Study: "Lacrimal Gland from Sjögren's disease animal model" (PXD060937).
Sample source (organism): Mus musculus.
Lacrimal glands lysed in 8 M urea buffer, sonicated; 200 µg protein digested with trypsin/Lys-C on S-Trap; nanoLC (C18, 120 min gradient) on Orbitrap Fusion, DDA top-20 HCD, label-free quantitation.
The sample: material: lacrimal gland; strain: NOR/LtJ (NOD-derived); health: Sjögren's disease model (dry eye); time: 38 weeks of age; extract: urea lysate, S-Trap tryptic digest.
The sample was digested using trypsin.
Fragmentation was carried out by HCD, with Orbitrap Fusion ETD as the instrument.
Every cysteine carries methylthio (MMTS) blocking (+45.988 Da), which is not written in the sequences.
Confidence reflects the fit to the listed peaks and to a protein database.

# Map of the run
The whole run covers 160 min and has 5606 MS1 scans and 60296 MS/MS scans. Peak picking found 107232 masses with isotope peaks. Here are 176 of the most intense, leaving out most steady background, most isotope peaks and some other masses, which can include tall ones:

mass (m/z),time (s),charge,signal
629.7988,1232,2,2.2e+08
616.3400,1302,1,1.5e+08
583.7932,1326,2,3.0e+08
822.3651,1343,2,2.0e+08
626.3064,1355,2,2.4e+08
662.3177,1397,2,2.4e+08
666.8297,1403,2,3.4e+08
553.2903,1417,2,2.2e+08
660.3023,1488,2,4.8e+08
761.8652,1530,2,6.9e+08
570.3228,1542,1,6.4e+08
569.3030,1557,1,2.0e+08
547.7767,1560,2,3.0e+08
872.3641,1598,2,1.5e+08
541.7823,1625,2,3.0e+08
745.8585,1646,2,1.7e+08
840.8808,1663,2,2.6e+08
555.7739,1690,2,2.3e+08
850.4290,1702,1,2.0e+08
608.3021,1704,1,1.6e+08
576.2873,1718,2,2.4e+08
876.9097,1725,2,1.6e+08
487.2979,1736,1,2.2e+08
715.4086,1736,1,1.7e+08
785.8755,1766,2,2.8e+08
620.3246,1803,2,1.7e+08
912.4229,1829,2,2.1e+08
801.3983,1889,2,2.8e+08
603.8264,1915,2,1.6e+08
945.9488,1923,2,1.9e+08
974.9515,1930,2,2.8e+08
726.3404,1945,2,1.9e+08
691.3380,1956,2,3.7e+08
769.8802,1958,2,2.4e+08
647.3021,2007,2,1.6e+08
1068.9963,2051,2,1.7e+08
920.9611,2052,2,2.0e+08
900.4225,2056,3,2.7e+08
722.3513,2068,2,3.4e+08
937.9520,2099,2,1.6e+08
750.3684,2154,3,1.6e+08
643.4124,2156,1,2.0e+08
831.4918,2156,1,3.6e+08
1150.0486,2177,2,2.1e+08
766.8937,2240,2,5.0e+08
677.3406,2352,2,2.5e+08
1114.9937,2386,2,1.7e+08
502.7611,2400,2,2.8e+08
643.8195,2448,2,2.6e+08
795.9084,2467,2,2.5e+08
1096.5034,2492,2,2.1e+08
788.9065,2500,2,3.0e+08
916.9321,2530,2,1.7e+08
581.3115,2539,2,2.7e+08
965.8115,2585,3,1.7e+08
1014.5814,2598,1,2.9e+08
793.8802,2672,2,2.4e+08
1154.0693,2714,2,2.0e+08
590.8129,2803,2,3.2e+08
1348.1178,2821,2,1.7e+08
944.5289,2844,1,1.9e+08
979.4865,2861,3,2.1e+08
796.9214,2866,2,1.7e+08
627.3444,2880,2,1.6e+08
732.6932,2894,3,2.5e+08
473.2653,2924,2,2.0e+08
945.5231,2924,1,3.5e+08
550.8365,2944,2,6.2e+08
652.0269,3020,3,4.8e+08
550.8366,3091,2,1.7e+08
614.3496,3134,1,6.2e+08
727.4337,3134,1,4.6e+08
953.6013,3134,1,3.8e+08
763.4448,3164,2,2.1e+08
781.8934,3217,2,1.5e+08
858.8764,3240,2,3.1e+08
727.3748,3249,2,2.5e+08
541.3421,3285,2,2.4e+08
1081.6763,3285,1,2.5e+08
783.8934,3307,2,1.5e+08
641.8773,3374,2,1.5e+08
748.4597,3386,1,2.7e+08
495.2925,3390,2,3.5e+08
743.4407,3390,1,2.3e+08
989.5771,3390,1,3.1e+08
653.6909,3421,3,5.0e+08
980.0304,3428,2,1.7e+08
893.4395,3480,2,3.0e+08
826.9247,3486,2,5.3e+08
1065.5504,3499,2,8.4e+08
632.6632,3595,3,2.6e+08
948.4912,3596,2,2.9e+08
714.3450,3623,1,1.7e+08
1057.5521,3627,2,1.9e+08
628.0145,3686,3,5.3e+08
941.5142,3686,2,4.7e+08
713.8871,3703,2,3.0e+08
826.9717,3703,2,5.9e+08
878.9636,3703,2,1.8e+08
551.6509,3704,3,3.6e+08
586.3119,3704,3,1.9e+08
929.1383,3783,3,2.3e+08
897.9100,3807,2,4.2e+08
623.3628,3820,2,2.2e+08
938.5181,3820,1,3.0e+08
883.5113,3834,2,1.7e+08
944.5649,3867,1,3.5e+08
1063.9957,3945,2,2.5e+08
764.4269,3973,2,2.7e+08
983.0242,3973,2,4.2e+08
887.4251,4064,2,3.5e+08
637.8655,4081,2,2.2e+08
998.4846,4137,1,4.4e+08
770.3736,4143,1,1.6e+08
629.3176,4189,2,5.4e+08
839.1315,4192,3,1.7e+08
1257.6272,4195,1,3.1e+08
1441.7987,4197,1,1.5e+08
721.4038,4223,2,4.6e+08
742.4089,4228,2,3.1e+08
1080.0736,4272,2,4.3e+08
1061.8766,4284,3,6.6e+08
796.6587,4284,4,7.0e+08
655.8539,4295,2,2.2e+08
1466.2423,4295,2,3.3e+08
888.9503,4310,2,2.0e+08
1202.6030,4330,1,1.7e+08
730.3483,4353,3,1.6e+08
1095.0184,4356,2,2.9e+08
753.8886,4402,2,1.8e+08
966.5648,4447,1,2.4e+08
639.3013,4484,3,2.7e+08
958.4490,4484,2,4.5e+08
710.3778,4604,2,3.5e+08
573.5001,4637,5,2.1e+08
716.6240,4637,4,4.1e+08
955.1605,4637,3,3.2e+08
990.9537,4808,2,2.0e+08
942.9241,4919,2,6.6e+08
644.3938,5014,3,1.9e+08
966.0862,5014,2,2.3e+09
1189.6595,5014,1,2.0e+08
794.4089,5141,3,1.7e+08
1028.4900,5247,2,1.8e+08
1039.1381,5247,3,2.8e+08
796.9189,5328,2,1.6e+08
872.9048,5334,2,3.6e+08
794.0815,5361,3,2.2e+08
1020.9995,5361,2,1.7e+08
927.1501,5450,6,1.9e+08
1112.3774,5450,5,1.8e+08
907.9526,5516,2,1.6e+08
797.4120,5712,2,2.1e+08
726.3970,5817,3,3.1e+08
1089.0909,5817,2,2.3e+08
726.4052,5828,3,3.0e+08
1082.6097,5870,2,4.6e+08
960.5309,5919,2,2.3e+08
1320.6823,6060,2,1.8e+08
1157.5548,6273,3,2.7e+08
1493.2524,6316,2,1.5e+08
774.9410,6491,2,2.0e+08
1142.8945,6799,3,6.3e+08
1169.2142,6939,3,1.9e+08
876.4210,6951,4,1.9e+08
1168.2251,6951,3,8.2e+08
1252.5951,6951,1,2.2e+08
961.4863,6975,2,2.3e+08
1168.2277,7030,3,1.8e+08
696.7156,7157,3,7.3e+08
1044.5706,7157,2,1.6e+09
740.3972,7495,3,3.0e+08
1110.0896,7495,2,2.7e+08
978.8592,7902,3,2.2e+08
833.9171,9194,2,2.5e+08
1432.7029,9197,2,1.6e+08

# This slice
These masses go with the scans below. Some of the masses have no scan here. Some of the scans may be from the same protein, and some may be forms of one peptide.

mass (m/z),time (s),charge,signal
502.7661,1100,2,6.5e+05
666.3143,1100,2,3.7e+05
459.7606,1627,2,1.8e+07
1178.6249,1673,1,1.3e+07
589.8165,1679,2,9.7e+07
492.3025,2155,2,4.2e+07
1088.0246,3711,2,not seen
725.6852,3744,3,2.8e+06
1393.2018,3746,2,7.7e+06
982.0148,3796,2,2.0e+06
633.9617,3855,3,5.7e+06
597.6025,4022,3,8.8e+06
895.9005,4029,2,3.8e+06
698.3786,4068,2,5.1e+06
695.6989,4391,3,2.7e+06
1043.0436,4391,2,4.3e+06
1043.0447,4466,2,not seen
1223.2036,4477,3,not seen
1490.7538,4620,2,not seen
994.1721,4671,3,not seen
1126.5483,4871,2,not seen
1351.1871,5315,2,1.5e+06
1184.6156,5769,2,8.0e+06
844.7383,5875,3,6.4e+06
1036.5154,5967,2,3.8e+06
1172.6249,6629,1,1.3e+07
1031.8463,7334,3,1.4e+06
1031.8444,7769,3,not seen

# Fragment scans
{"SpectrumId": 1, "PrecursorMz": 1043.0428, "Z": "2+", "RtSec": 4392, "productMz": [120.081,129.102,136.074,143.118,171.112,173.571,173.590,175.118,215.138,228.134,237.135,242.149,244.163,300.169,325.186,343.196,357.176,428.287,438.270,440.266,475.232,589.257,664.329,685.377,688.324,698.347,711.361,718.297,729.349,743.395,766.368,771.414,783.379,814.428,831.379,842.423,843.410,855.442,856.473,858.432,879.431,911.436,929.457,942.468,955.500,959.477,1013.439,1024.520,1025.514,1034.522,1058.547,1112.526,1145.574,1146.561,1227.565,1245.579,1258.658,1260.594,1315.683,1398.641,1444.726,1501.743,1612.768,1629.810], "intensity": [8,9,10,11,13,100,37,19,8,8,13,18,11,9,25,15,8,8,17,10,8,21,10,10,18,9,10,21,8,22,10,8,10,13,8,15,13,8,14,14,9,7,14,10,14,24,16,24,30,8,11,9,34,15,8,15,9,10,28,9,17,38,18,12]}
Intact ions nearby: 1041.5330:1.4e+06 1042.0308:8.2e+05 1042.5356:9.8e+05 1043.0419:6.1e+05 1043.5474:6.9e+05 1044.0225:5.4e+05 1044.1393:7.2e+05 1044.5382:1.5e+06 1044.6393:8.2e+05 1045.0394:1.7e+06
Call: AVATLQGEGLSVTGIVCHVGK
Assignment confidence: 99%
Source protein: Dehydrogenase/reductase SDR family member 4 (Dhrs4, Q99LB2)
Marked peaks: 129.102 y1-H2O, 143.118 a2, 171.112 b2, 242.149 b3, 325.186 b4-H2O, 343.196 b4, 357.176 internal GEGL, 438.270 b5-H2O, 589.257 y5, 688.324 y6, 858.432 y8, 959.477 y9, 1034.522 precursor-NH3++, 1058.547 y10, 1145.574 y11, 1258.658 y12, 1315.683 y13, 1444.726 y14, 1501.743 y15, 1612.768 y16-NH3, 1629.810 y16

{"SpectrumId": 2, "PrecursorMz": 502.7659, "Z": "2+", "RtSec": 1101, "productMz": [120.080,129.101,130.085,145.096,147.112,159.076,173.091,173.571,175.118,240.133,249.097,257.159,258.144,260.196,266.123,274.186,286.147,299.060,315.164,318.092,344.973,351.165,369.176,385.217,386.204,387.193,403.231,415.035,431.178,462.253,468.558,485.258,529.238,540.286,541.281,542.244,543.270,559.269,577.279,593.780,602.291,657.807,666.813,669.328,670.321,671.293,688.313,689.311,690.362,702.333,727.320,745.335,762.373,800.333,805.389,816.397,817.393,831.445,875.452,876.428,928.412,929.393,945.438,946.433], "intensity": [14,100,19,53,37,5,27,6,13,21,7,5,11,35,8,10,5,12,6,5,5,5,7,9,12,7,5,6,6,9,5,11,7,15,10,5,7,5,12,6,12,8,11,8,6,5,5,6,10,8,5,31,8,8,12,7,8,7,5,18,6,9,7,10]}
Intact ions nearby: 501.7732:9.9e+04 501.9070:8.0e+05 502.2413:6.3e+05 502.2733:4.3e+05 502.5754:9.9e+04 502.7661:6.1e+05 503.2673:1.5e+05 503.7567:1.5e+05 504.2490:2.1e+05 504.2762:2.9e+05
Call: KEGLDMRR
Assignment confidence: 90%
Source protein: Neuronal tyrosine-phosphorylated phosphoinositide-3-kinase adapter 1 (Nyap1, Q3URQ9)
Marked peaks: 175.118 y1, 240.133 b2-H2O, 258.144 b2, 315.164 b3, 462.253 y3, 543.270 b5, 559.269 y4-H2O, 577.279 y4, 690.362 y5, 876.428 y7

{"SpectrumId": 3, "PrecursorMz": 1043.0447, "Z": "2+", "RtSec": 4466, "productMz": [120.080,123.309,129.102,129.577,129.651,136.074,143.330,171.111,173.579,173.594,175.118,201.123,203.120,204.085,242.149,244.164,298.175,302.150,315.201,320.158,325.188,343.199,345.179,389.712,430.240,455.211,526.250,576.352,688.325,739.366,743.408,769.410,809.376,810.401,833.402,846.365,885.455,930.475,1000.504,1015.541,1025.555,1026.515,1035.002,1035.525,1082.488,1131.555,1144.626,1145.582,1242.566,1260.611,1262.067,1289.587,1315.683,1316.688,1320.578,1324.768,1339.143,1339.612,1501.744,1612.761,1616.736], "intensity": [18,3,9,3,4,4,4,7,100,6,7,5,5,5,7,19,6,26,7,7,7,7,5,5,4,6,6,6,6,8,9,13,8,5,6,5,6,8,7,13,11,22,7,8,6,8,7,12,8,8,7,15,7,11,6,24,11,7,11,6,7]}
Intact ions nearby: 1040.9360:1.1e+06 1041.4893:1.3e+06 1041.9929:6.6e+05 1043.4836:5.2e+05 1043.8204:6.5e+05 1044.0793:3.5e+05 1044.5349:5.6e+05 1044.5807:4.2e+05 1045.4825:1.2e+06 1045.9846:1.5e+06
The same precursor as scan 1. Shared peaks include that scan's b2, b3, b4, y6, y11, y13 and y15.
Call: AVATLQGEGLSVTGIVCHVGK
Assignment confidence: 90%
Source protein: Dehydrogenase/reductase SDR family member 4 (Dhrs4, Q99LB2)
Marked peaks: 129.102 y1-H2O, 171.111 b2, 242.149 b3, 315.201 a4, 325.188 b4-H2O, 343.199 b4, 688.325 y6, 810.401 b9-NH3, 1145.582 y11, 1315.683 y13, 1316.688 y13 iso1, 1501.744 y15, 1612.761 y16-NH3

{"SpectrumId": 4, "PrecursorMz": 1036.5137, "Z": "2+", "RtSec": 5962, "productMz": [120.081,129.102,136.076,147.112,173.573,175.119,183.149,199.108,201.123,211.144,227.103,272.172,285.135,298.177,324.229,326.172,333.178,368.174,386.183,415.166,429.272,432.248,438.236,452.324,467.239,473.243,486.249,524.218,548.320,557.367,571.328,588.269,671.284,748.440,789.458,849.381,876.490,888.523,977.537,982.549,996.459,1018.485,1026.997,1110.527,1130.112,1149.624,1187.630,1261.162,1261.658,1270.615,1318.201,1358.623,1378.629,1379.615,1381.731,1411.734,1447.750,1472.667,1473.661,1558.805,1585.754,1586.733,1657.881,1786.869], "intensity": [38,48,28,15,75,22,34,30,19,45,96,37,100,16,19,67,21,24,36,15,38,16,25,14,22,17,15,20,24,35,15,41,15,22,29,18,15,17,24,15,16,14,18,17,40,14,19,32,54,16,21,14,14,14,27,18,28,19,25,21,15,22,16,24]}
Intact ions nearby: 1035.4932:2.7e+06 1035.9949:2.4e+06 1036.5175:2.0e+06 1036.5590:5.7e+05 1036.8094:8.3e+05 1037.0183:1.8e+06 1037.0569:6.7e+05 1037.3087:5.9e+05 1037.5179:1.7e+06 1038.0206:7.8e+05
Call: GMPEVFDFNFVTMKPILS
Assignment confidence: 90%
Source protein: Phospholipase B-like 1 (Plbd1, Q8VCI0)
Marked peaks: 120.081 imm(F), 201.123 y2-H2O, 415.166 b4, 429.272 y4, 557.367 y5, 789.458 y7, 888.523 y8, 1411.734 y12, 1558.805 y13, 1657.881 y14

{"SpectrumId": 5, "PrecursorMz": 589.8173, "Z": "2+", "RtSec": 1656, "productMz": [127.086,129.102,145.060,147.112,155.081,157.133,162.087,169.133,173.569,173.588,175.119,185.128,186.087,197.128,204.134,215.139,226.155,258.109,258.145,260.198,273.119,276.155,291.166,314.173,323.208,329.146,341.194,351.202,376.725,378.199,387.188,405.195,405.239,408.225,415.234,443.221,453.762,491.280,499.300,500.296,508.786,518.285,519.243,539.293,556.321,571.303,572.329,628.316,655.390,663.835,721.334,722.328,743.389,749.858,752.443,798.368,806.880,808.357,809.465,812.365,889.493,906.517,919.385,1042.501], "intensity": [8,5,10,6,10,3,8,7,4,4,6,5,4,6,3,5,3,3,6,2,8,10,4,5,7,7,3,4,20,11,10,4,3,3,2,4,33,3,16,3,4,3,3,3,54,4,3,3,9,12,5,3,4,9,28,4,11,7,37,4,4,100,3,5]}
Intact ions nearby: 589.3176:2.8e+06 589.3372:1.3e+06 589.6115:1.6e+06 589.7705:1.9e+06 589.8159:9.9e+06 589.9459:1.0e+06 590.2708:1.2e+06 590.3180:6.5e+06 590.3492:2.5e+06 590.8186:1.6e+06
Call: SGQPGPVGPAGVR
Assignment confidence: 99%
Source protein: Collagen alpha-2(I) chain (Col1a2, Q01149)
Marked peaks: 127.086 internal PG-CO, 145.060 b2, 155.081 internal PG, 169.133 internal PV-CO, 175.119 y1, 186.087 internal GQ, 197.128 internal PV, 273.119 b3, 351.202 internal PGPV, 376.725 y8++, 405.239 y9++, 408.225 internal PGPVG, 453.762 y10++, 499.300 y5, 539.293 y6-NH3, 556.321 y6, 655.390 y7, 752.443 y8, 809.465 y9, 889.493 y10-NH3, 906.517 y10

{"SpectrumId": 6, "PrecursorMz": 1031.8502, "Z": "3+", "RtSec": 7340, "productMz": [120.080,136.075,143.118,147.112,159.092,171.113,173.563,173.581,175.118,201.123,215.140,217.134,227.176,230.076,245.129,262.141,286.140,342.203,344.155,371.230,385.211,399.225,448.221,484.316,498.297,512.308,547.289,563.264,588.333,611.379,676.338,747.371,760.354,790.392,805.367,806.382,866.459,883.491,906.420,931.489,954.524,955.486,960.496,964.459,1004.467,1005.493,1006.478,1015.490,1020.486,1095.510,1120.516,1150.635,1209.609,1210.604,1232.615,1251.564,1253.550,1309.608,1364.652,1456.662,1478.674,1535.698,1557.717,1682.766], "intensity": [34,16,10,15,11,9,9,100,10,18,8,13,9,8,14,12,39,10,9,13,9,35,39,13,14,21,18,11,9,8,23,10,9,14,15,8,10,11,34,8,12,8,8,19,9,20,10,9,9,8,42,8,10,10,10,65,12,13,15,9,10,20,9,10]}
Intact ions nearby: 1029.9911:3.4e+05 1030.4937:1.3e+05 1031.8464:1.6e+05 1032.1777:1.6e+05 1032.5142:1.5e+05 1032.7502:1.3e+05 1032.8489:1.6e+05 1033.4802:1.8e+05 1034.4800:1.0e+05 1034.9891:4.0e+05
Call: GIDILVSNAAVNPFFGNLMDVTEEVWDK
Assignment confidence: 90%
Source protein: Dehydrogenase/reductase SDR family member 4 (Dhrs4, Q99LB2)
Marked peaks: 120.080 imm(F), 143.118 a2, 147.112 y1, 159.092 imm(W), 171.113 b2, 201.123 internal VT, 217.134 internal PF-CO, 227.176 internal IL, 245.129 internal PF, 262.141 y2, 286.140 b3, 342.203 internal IDI, 344.155 internal SNAA, 371.230 a4, 399.225 b4, 448.221 y3, 484.316 a5, 512.308 b5, 547.289 y4, 563.264 internal PFFGN, 611.379 b6, 676.338 y5, 805.367 y6, 866.459 b9-NH3, 883.491 b9, 906.420 y7, 954.524 b10, 1005.493 y8, 1120.516 y9, 1251.564 y10, 1364.652 y11, 1478.674 y12, 1535.698 y13, 1682.766 y14

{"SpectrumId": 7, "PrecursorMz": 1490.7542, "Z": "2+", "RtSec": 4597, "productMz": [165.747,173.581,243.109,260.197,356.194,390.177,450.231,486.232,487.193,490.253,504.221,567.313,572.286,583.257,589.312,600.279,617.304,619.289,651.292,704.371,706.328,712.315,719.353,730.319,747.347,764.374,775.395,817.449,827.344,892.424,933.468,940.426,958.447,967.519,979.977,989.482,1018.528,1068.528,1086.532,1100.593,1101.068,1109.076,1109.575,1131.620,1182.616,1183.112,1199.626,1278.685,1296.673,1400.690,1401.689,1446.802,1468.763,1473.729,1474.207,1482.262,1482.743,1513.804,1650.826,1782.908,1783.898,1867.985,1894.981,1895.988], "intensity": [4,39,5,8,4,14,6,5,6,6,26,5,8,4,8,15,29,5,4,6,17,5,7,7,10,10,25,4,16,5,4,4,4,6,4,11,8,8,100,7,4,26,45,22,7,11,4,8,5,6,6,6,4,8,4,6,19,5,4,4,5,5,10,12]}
Call: NFQNIFPPSATLHLSNIPPSVSEDDLK
Assignment confidence: 99%
Source protein: Polypyrimidine tract-binding protein 1 (Ptbp1, P17225)
Marked peaks: 243.109 internal QN, 260.197 y2, 356.194 internal QNI, 390.177 b3, 487.193 b4-NH3, 490.253 y4, 504.221 b4, 567.313 internal PPSATL, 589.312 a5, 600.279 b5-NH3, 617.304 b5, 619.289 y5, 706.328 y6, 747.347 b6-NH3, 764.374 b6, 892.424 y8, 989.482 y9, 1068.528 y10-H2O, 1086.532 y10, 1109.076 y21++, 1109.575 y21++ iso1, 1182.616 y22++, 1183.112 y22++ iso1, 1199.626 y11, 1400.690 y13, 1401.689 y13 iso1, 1650.826 y15, 1894.981 b17, 1895.988 b17 iso1

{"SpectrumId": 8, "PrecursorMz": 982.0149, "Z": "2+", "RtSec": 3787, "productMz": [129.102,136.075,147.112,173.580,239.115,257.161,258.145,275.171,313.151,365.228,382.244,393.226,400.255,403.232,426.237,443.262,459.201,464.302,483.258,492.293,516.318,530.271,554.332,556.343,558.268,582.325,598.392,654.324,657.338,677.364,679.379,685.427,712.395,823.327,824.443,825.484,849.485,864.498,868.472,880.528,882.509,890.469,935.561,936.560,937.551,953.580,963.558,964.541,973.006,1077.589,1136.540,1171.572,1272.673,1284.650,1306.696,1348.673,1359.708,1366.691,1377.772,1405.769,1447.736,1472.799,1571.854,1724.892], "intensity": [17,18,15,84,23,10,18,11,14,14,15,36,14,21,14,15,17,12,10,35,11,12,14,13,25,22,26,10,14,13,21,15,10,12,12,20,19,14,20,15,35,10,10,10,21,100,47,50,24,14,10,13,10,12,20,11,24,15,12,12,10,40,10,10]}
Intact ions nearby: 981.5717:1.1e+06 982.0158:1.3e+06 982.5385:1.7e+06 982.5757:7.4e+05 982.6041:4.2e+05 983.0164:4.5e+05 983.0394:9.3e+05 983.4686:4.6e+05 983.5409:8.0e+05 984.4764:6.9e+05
Call: HTGYVVTQLDGLYLGAQK
Assignment confidence: 99%
Source protein: Phospholipase B-like 1 (Plbd1, Q8VCI0)
Marked peaks: 129.102 y1-H2O, 136.075 imm(Y), 147.112 y1, 239.115 b2, 257.161 y2-H2O, 258.145 y2-NH3, 275.171 y2, 403.232 y4, 459.201 b4, 516.318 y5, 530.271 a5, 558.268 b5, 657.338 b6, 679.379 y6, 849.485 y8, 973.006 precursor-H2O++, 1077.589 y10, 1171.572 b11, 1284.650 b12, 1306.696 y12, 1405.769 y13, 1447.736 b13, 1724.892 y16
Further peaks fit a co-eluting peptide: ALAHVLSEESELSPLLQK/2 at m/z 982.54, with 393.226 b4, 492.293 b5, 598.392 y5, 685.427 y6, 1272.673 y11, 1359.708 y12, 1366.691 b13, 1571.854 y14

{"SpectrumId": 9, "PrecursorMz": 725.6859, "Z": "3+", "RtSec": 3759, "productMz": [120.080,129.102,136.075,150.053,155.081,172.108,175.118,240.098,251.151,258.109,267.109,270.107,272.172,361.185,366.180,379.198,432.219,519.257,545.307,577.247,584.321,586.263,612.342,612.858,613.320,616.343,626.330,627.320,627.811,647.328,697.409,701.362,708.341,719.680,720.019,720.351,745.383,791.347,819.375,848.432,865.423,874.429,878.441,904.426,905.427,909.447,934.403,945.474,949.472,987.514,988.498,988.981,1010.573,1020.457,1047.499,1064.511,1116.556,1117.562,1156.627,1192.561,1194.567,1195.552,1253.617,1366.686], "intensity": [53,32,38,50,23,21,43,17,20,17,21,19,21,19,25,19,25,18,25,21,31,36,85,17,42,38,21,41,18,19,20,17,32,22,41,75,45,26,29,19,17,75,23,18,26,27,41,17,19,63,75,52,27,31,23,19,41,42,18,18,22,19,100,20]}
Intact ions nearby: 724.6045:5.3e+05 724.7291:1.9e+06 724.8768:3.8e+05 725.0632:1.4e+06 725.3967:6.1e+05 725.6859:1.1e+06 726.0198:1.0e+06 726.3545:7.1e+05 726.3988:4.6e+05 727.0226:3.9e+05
Call: QASAAENHIHELEEALAGER
Assignment confidence: 99%
Source protein: Lamin-B2 (Lmnb2, P21619)
Marked peaks: 172.108 a2, 175.118 y1, 240.098 internal AGE-H2O, 258.109 internal AGE, 270.107 b3-NH3, 361.185 y3, 432.219 y4, 545.307 y5, 586.263 b11-NH3++, 616.343 y6, 627.320 y11++, 719.680 precursor-H2O+++, 720.019 precursor-NH3+++, 720.351 precursor-NH3+++ iso1, 745.383 y7, 791.347 b8-H2O, 865.423 y15-NH3++, 874.429 y8, 904.426 b9-H2O, 909.447 y16++, 987.514 y9, 1116.556 y10, 1117.562 y10 iso1, 1253.617 y11, 1366.686 y12

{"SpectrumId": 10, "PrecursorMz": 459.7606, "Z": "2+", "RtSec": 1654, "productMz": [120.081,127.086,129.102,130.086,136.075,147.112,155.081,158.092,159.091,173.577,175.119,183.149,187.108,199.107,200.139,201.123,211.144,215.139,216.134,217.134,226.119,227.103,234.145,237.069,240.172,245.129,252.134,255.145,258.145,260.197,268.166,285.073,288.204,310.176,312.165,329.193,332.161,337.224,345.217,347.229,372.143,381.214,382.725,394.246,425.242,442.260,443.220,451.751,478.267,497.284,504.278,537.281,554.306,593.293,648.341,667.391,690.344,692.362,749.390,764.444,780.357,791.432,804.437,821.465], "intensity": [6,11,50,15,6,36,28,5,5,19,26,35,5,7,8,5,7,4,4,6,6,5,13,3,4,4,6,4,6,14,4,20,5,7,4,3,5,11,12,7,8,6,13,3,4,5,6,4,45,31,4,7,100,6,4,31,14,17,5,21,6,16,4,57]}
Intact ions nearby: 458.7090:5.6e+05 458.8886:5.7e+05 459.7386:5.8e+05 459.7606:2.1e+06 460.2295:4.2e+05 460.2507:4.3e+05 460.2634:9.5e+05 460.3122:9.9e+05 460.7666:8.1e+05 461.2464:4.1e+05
Call: PGPIGPAGPR
Assignment confidence: 99%
Source protein: Collagen alpha-2(I) chain (Col1a2, Q01149)
Marked peaks: 127.086 a2, 155.081 b2, 158.092 y1-NH3, 175.119 y1, 183.149 internal PI-CO, 211.144 internal PI, 226.119 internal GPA, 252.134 b3, 255.145 y2-NH3, 268.166 internal GPI, 312.165 y3-NH3, 329.193 y3, 382.725 y8++, 497.284 y5, 537.281 y6-NH3, 554.306 y6, 667.391 y7, 764.444 y8, 804.437 y9-NH3, 821.465 y9

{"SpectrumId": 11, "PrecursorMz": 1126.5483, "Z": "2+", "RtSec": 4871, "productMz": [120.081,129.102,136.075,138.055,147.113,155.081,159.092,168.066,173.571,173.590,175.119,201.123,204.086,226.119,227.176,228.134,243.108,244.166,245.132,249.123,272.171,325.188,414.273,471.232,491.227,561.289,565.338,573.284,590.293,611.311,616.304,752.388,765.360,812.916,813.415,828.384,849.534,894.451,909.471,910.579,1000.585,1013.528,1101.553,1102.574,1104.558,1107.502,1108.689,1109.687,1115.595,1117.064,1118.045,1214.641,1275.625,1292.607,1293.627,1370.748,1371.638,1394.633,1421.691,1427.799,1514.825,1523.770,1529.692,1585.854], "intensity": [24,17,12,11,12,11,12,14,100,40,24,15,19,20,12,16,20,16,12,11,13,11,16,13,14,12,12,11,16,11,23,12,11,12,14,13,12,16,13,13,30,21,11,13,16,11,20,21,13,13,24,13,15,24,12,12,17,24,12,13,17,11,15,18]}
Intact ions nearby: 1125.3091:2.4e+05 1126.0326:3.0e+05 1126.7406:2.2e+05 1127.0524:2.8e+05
Call: GPAVGIDLGTTYSCVGVFQHGK
Assignment confidence: 90%
Source protein: Heat shock cognate 71 kDa protein (Hspa8, P63017)
Marked peaks: 120.081 imm(F), 129.102 y1-H2O, 136.075 imm(Y), 147.113 y1, 155.081 b2, 226.119 b3, 325.188 b4, 765.360 y14++, 1107.502 y10, 1118.045 precursor-NH3++, 1371.638 y12, 1529.692 y14
Further peaks fit a co-eluting peptide: LLEAQLASGGVVDPVNSVFLPK/2 at m/z 1127.13, with 227.176 b2, 244.166 y2, 1000.585 y9, 1427.799 y14, 1514.825 y15, 1585.854 y16

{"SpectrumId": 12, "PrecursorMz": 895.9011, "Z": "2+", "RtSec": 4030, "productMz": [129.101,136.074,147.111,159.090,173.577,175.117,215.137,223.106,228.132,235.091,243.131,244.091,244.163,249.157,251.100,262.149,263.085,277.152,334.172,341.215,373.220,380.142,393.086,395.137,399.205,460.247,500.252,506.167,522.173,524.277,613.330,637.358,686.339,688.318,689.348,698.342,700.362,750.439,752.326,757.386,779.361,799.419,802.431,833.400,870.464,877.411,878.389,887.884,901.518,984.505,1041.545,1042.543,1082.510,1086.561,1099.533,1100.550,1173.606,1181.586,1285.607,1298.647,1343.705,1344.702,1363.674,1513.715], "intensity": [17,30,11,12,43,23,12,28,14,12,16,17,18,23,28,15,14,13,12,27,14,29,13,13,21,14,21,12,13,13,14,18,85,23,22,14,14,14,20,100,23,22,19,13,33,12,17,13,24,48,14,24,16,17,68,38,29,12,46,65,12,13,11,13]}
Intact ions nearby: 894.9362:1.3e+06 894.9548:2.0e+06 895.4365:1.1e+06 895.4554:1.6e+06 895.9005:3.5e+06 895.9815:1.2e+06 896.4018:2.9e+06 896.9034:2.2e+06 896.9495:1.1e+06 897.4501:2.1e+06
Call: ICDQWDNLGSLTHSR
Assignment confidence: 99%
Source protein: Alpha-actinin-4 (Actn4, P57780)
Marked peaks: 159.090 imm(W), 175.117 y1, 235.091 a2, 262.149 y2, 263.085 b2, 393.086 internal CDQ, 399.205 y3, 500.252 y4, 506.167 b4, 613.330 y5, 698.342 y12-H2O++, 700.362 y6, 757.386 y7, 870.464 y8, 984.505 y9, 1082.510 y10-NH3, 1099.533 y10, 1285.607 y11

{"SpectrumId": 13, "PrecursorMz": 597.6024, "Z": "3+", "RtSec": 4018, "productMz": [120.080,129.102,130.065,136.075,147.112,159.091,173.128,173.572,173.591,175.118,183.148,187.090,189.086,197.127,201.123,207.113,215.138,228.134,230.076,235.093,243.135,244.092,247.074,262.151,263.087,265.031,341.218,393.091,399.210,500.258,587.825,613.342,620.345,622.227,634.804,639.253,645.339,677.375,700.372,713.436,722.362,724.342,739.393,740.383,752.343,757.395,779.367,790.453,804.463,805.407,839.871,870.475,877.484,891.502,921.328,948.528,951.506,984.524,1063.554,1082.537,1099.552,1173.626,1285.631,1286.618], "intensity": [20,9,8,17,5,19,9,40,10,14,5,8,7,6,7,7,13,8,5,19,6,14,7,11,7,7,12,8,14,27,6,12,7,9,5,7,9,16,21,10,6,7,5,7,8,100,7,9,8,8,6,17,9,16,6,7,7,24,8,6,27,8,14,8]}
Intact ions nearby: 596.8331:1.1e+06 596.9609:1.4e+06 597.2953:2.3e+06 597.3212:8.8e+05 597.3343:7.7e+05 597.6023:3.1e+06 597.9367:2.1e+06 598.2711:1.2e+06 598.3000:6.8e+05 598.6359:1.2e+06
Same neutral mass as scan 12, in a different charge state and at about the same time. Recurring here: scan 12's y4, y5, y6, y7, y8, y9, y10 and y11.
Call: ICDQWDNLGSLTHSR
Assignment confidence: 99%
Source protein: Alpha-actinin-4 (Actn4, P57780)
Marked peaks: 159.091 imm(W), 173.128 internal SL-CO, 175.118 y1, 197.127 internal LT-H2O, 201.123 internal SL, 215.138 internal LT, 228.134 internal NL, 230.076 internal DN, 235.093 a2, 244.092 internal DQ, 262.151 y2, 263.087 b2, 265.031 internal CD, 393.091 internal CDQ, 399.210 y3, 500.258 y4, 613.342 y5, 634.804 y11-NH3++, 700.372 y6, 739.393 y7-H2O, 757.395 y7, 870.475 y8, 921.328 b7, 984.524 y9, 1099.552 y10, 1285.631 y11

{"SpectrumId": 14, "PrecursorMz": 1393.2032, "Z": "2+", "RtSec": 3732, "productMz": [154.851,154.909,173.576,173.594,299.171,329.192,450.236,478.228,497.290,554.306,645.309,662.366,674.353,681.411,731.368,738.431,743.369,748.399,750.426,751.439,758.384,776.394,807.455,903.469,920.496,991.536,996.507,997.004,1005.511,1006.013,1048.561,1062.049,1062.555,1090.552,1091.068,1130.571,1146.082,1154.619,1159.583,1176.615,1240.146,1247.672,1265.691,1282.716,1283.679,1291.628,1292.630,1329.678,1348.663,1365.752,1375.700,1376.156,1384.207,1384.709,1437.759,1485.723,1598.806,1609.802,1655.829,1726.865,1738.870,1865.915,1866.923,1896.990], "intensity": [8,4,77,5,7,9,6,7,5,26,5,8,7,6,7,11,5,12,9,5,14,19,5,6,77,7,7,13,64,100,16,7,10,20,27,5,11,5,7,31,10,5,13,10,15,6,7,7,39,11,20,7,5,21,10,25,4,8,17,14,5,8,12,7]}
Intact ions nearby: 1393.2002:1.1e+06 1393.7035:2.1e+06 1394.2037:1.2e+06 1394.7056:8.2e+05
Call: GYSGLQGLP(ox)GLAGLHGDQGAP(ox)GPVGPAGPR
Assignment confidence: 85%
Source protein: Collagen alpha-2(I) chain (Col1a2, Q01149)
Marked peaks: 299.171 internal GLQ, 329.192 y3, 450.236 a5, 478.228 b5, 497.290 y5, 554.306 y6, 645.309 b7-H2O, 743.369 y16++, 748.399 a8, 750.426 y8, 758.384 b8-H2O, 776.394 b8, 807.455 y9, 903.469 y10-NH3, 920.496 y10, 991.536 y11, 996.507 y22-H2O++, 997.004 y22-NH3++, 1005.511 y22++, 1006.013 y22++ iso1, 1048.561 y12, 1062.049 y23++, 1062.555 y23++ iso1, 1090.552 y24++, 1130.571 b12, 1146.082 y25-NH3++, 1159.583 y13-NH3, 1176.615 y13, 1283.679 b14-NH3, 1291.628 y14, 1292.630 y14 iso1, 1348.663 y15, 1384.207 precursor-H2O++, 1384.709 precursor-NH3++, 1437.759 b15, 1485.723 y16, 1598.806 y17, 1609.802 b17, 1655.829 y18, 1726.865 y19, 1865.915 b20, 1866.923 b20 iso1, 1896.990 y21

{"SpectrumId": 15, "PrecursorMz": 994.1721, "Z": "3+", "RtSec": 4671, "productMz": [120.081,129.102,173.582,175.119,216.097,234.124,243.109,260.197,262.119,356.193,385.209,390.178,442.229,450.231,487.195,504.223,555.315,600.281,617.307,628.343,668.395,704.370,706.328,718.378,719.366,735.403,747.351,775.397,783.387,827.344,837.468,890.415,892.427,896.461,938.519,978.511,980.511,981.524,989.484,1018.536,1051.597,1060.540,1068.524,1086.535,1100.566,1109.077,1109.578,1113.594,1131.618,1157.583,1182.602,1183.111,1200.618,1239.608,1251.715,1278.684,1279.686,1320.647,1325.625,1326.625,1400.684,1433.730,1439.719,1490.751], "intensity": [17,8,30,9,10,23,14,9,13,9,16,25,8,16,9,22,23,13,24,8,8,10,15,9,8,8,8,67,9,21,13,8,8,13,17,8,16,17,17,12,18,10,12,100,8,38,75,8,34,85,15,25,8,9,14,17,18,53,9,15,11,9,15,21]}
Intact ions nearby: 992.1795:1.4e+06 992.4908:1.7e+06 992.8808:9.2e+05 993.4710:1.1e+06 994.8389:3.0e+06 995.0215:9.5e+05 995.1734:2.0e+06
The same neutral mass as scan 7, in a different charge state. The peaks in common include scan 7's y2, y6, y8, y9, y10, y13, y21++ and y22++.
Call: NFQNIFPPSATLHLSNIPPSVSEDDLK
Assignment confidence: 99%
Source protein: Polypyrimidine tract-binding protein 1 (Ptbp1, P17225)
Marked peaks: 120.081 imm(F), 129.102 y1-H2O, 234.124 a2, 260.197 y2, 262.119 b2, 356.193 internal QNI, 390.178 b3, 487.195 b4-NH3, 504.223 b4, 600.281 b5-NH3, 617.307 b5, 706.328 y6, 747.351 b6-NH3, 892.427 y8, 989.484 y9, 1060.540 y20++, 1068.524 y10-H2O, 1086.535 y10, 1100.566 y21-NH3++, 1109.077 y21++, 1109.578 y21++ iso1, 1182.602 y22++, 1183.111 y22++ iso1, 1400.684 y13, 1433.730 y26++, 1490.751 precursor++

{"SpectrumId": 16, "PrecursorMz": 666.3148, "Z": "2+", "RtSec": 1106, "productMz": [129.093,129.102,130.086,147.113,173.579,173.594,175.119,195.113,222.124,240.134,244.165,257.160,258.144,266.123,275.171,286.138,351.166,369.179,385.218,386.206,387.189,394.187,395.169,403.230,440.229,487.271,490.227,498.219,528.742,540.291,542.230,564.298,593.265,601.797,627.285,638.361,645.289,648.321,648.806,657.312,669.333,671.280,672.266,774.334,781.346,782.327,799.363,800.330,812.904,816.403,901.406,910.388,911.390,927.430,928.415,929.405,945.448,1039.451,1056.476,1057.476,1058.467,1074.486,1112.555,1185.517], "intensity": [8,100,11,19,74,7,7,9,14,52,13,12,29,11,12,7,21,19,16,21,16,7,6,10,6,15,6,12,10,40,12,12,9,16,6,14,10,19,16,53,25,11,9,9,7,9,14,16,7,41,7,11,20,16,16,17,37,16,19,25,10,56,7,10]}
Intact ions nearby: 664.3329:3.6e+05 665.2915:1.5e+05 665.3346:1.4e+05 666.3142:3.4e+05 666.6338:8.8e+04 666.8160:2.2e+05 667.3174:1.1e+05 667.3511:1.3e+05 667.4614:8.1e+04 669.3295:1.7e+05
Call: EKEEFEHQQK
Assignment confidence: 99%
Source protein: Heat shock cognate 71 kDa protein (Hspa8, P63017)
Marked peaks: 129.102 y1-H2O, 130.086 y1-NH3, 147.113 y1, 240.134 b2-H2O, 257.160 y2-H2O, 258.144 b2, 266.123 internal HQ, 275.171 y2, 369.179 b3-H2O, 385.218 y3-H2O, 386.206 y3-NH3, 387.189 b3, 394.187 internal HQQ, 395.169 internal EHQ, 403.230 y3, 498.219 b4-H2O, 528.742 y8-H2O++, 540.291 y4, 593.265 b9++, 601.797 y9++, 645.289 b5-H2O, 657.312 precursor-H2O++, 669.333 y5, 774.334 b6-H2O, 816.403 y6, 901.406 a7, 911.390 b7-H2O, 927.430 y7-H2O, 928.415 y7-NH3, 929.405 b7, 945.448 y7, 1039.451 b8-H2O, 1056.476 y8-H2O, 1057.476 b8, 1074.486 y8, 1185.517 b9

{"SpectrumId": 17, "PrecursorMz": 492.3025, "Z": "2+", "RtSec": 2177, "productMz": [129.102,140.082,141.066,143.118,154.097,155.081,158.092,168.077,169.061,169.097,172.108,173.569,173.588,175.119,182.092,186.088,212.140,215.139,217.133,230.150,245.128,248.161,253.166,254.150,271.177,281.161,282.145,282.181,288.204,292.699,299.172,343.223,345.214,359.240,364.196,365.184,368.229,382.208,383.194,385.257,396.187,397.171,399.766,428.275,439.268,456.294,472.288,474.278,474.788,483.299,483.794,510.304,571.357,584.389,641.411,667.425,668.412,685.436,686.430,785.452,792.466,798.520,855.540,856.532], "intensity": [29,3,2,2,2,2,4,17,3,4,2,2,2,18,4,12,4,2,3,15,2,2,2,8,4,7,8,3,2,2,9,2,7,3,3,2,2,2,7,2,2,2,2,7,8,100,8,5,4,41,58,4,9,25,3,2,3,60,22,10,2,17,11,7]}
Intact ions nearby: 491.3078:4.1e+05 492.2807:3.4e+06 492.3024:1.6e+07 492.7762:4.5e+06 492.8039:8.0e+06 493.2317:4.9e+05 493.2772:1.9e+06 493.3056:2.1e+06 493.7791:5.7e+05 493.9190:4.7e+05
Call: unidentified

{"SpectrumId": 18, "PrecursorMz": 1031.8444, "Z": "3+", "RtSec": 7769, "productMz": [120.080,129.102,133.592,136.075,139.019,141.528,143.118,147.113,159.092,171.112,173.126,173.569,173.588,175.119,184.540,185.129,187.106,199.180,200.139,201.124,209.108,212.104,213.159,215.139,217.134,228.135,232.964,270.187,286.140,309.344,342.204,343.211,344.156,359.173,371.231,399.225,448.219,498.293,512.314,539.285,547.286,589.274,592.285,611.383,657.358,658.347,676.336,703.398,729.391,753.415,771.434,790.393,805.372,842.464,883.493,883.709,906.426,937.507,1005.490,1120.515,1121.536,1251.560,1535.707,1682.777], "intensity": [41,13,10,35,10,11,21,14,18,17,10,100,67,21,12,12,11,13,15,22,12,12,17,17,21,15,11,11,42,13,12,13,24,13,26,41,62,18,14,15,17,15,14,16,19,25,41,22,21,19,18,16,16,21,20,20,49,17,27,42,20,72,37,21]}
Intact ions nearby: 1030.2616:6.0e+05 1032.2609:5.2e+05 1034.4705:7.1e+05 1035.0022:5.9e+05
Same precursor as scan 6, but 7 min later. Recurring here: scan 6's y5, y6, y7, y8, y9, y10, y13 and y14.
Call: GIDILVSNAAVNPFFGNLMDVTEEVWDK
Assignment confidence: 99%
Source protein: Dehydrogenase/reductase SDR family member 4 (Dhrs4, Q99LB2)
Marked peaks: 120.080 imm(F), 129.102 y1-H2O, 143.118 a2, 147.113 y1, 159.092 imm(W), 171.112 b2, 187.106 internal VS, 200.139 internal NL-CO, 201.124 internal VT, 212.104 internal NP, 213.159 internal LV, 228.135 internal NL, 286.140 b3, 342.204 internal IDI, 344.156 internal SNAA, 359.173 internal NPF, 371.231 a4, 399.225 b4, 448.219 y3, 512.314 b5, 547.286 y4, 611.383 b6, 676.336 y5, 805.372 y6, 883.493 b9, 906.426 y7, 937.507 b10-NH3, 1005.490 y8, 1120.515 y9, 1251.560 y10, 1535.707 y13, 1682.777 y14

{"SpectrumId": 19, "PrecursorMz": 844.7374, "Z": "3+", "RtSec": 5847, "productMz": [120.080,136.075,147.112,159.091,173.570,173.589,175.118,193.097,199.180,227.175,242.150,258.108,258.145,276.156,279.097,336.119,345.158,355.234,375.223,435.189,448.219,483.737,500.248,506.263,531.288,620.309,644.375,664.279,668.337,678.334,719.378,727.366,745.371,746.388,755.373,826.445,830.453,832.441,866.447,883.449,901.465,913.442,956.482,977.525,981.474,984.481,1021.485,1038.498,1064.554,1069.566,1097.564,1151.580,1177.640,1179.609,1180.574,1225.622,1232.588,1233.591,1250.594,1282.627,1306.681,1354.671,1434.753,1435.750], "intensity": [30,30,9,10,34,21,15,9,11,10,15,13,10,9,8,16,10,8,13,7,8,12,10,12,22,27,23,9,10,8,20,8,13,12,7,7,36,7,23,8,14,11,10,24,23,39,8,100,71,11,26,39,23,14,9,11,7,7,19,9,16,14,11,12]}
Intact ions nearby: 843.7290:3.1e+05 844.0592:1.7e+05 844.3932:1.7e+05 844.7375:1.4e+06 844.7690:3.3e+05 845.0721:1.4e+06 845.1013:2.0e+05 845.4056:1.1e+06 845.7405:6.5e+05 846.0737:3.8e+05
Call: ILQSSSEVGYDAMLGDFVNMVEK
Assignment confidence: 99%
Source protein: 60 kDa heat shock protein, mitochondrial (Hspd1, P63038)
Marked peaks: 120.080 imm(F), 136.075 imm(Y), 147.112 y1, 199.180 a2, 227.175 b2, 242.150 internal LQ, 258.145 y2-H2O, 276.156 y2, 279.097 internal YD, 336.119 internal GYD, 345.158 internal VNM, 355.234 b3, 375.223 y3, 435.189 internal VGYD, 506.263 y4, 620.309 y5, 719.378 y6, 727.366 b7-H2O, 745.371 b7, 866.447 y7, 883.449 b9-H2O, 901.465 b9, 981.474 y8, 1038.498 y9, 1151.580 y10, 1232.588 b12-H2O, 1233.591 b12-H2O iso1, 1250.594 b12, 1282.627 y11
Further peaks fit a co-eluting peptide: LDRDPASGTALQEISFWLNLER/3 at m/z 844.44, with 175.118 y1, 500.248 b4, 531.288 y4, 644.375 y5, 668.337 b6, 755.373 b7, 830.453 y6, 913.442 b9, 977.525 y7, 984.481 b10, 1064.554 y8, 1097.564 b11, 1177.640 y9, 1225.622 b12, 1306.681 y10, 1354.671 b13

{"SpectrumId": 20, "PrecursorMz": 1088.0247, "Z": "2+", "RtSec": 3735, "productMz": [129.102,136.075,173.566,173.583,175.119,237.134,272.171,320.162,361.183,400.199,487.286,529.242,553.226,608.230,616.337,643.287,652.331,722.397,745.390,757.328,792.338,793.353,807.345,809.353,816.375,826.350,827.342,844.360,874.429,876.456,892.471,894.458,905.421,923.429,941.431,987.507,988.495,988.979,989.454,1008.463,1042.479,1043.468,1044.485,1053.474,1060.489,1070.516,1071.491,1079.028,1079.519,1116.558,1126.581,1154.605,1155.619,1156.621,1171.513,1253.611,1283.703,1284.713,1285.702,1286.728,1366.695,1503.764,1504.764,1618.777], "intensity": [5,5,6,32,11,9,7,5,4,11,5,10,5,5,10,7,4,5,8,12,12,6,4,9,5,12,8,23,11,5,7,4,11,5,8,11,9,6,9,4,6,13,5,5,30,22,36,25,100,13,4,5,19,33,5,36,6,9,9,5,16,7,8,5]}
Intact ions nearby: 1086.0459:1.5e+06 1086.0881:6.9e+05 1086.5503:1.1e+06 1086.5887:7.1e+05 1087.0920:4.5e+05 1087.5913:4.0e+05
The same neutral mass as scan 9, in a different charge state and at about the same time. Shared peaks include scan 9's y3, y6, y7, y8, y9, y10, y11 and y12.
Call: QASAAENHIHELEEALAGER
Assignment confidence: 99%
Source protein: Lamin-B2 (Lmnb2, P21619)
Marked peaks: 175.119 y1, 361.183 y3, 616.337 y6, 745.390 y7, 792.338 b8-NH3, 809.353 b8, 874.429 y8, 905.421 b9-NH3, 987.507 y9, 988.495 y18++, 1042.479 b10-NH3, 1079.028 precursor-H2O++, 1079.519 precursor-NH3++, 1116.558 y10, 1171.513 b11-NH3, 1253.611 y11, 1366.695 y12, 1503.764 y13, 1504.764 y13 iso1

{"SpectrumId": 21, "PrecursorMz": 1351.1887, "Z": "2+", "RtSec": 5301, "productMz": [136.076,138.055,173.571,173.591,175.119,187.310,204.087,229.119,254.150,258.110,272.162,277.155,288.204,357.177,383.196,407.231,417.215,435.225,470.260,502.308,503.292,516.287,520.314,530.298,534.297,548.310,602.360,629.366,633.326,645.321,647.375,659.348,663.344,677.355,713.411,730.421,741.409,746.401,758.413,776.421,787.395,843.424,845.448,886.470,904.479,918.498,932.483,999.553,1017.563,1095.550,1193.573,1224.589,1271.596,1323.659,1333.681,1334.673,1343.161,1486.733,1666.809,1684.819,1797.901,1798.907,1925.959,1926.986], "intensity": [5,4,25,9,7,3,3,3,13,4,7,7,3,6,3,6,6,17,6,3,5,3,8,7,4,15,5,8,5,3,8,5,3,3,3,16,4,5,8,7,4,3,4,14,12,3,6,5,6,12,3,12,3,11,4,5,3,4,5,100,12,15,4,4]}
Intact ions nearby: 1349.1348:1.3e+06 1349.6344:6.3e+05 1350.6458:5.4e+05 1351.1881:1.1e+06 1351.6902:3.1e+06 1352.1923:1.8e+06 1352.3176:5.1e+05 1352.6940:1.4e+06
Call: GTLYIVEQIPTYVEYSDQTNVLR
Assignment confidence: 99%
Source protein: Phospholipase B-like 1 (Plbd1, Q8VCI0)
Marked peaks: 136.076 imm(Y), 175.119 y1, 229.119 internal VE, 254.150 b3-H2O, 258.110 internal EQ, 272.162 b3, 277.155 internal LY, 288.204 y2, 357.177 internal VEQ, 407.231 a4, 417.215 b4-H2O, 435.225 b4, 470.260 internal IVEQ, 520.314 a5, 530.298 b5-H2O, 548.310 b5, 602.360 y5, 629.366 b6-H2O, 647.375 b6, 730.421 y6, 758.413 b7-H2O, 776.421 b7, 845.448 y7, 886.470 b8-H2O, 904.479 b8, 932.483 y8, 999.553 b9-H2O, 1017.563 b9, 1095.550 y9, 1224.589 y10, 1323.659 y11, 1486.733 y12, 1666.809 y14-H2O, 1684.819 y14, 1797.901 y15, 1798.907 y15 iso1, 1925.959 y16

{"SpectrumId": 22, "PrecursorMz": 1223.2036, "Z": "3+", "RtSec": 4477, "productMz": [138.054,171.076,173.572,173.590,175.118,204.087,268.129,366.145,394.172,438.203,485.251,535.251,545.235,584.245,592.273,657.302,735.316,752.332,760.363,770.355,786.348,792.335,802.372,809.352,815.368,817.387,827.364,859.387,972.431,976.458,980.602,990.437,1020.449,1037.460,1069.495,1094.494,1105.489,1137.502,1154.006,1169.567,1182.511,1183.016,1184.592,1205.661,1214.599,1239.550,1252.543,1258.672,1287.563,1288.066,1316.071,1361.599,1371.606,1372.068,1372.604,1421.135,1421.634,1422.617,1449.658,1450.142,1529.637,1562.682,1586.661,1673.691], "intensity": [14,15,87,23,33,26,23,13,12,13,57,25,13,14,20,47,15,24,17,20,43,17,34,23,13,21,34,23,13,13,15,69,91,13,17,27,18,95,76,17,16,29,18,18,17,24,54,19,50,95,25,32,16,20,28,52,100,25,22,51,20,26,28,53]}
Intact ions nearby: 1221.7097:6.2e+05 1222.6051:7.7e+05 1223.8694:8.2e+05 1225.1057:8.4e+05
Call: GSQGSQGPAGPP(ox)GPP(ox)GPP(ox)GPP(ox)GVSGGGYDFGFEGDFYR
Assignment confidence: 65%
Source protein: Collagen alpha-2(I) chain (Col1a2, Q01149), if the peptide is right
Marked peaks: 171.076 internal P(ox)G, 175.118 y1, 268.129 internal GPP(ox), 438.203 internal P(ox)GPP(ox)G, 485.251 y3, 535.251 internal PP(ox)GPP(ox)G, 545.235 b6, 584.245 b7-H2O, 657.302 y5, 752.332 b9-H2O, 770.355 b9, 786.348 y6, 809.352 b10-H2O, 827.364 b10, 972.431 y8-H2O, 990.437 y8, 1020.449 y19++, 1037.460 b12, 1094.494 b13, 1105.489 y21++, 1137.502 y9, 1154.006 y22++, 1182.511 y23++, 1183.016 y23++ iso1, 1252.543 y10, 1287.563 y25++, 1288.066 y25++ iso1, 1316.071 y26++, 1361.599 b16, 1372.604 y27++, 1421.135 y28++, 1421.634 y28++ iso1, 1449.658 y29++, 1529.637 y13, 1586.661 y14, 1673.691 y15

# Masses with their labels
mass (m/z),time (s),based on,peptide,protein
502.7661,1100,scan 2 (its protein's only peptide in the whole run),KEGLDMRR,Nyap1 (rests on one peptide)
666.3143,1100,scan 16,EKEEFEHQQK,Hspa8
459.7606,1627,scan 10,PGPIGPAGPR,Col1a2
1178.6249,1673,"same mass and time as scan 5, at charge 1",SGQPGPVGPAGVR,Col1a2
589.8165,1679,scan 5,SGQPGPVGPAGVR,Col1a2
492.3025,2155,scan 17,not assigned,-
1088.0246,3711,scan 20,QASAAENHIHELEEALAGER,Lmnb2
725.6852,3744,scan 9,QASAAENHIHELEEALAGER,Lmnb2
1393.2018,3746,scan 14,GYSGLQGLP(ox)GLAGLHGDQGAP(ox)GPVGPAGPR,Col1a2
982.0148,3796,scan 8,HTGYVVTQLDGLYLGAQK,Plbd1
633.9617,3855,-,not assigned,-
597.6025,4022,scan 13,ICDQWDNLGSLTHSR,Actn4
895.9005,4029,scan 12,ICDQWDNLGSLTHSR,Actn4
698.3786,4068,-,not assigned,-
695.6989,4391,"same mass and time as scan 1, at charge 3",AVATLQGEGLSVTGIVCHVGK,Dhrs4
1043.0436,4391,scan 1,AVATLQGEGLSVTGIVCHVGK,Dhrs4
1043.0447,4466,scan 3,AVATLQGEGLSVTGIVCHVGK,Dhrs4
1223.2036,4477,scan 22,GSQGSQGPAGPP(ox)GPP(ox)GPP(ox)GPP(ox)GVSGGGYDFGFEGDFYR (uncertain),"Col1a2, if the peptide is right"
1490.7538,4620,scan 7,NFQNIFPPSATLHLSNIPPSVSEDDLK,Ptbp1
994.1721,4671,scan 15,NFQNIFPPSATLHLSNIPPSVSEDDLK,Ptbp1
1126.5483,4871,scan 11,GPAVGIDLGTTYSCVGVFQHGK,Hspa8
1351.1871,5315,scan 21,GTLYIVEQIPTYVEYSDQTNVLR,Plbd1
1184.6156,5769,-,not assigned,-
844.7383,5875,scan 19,ILQSSSEVGYDAMLGDFVNMVEK,Hspd1
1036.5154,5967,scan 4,GMPEVFDFNFVTMKPILS,Plbd1
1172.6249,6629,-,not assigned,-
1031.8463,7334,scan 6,GIDILVSNAAVNPFFGNLMDVTEEVWDK,Dhrs4
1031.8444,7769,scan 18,GIDILVSNAAVNPFFGNLMDVTEEVWDK,Dhrs4

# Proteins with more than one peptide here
- Scans 1, 3, 6 and 18: 2 peptides of Dehydrogenase/reductase SDR family member 4 (Dhrs4, Q99LB2). These scans cover residues 73-93 and 110-137 of its 279 residues.
- Scans 4, 8 and 21: 3 peptides of Phospholipase B-like 1 (Plbd1, Q8VCI0). These scans cover residues 162-179, 373-395 and 533-550 of its 550 residues.
- Scans 5, 10 and 14: 3 peptides of Collagen alpha-2(I) chain (Col1a2, Q01149). These scans cover residues 483-492, 1030-1059 and 1074-1086 of its 1372 residues. Scan 22 may belong here too.
- Scans 11 and 16: 2 peptides of Heat shock cognate 71 kDa protein (Hspa8, P63017). These scans cover residues 4-25 and 588-597 of its 646 residues.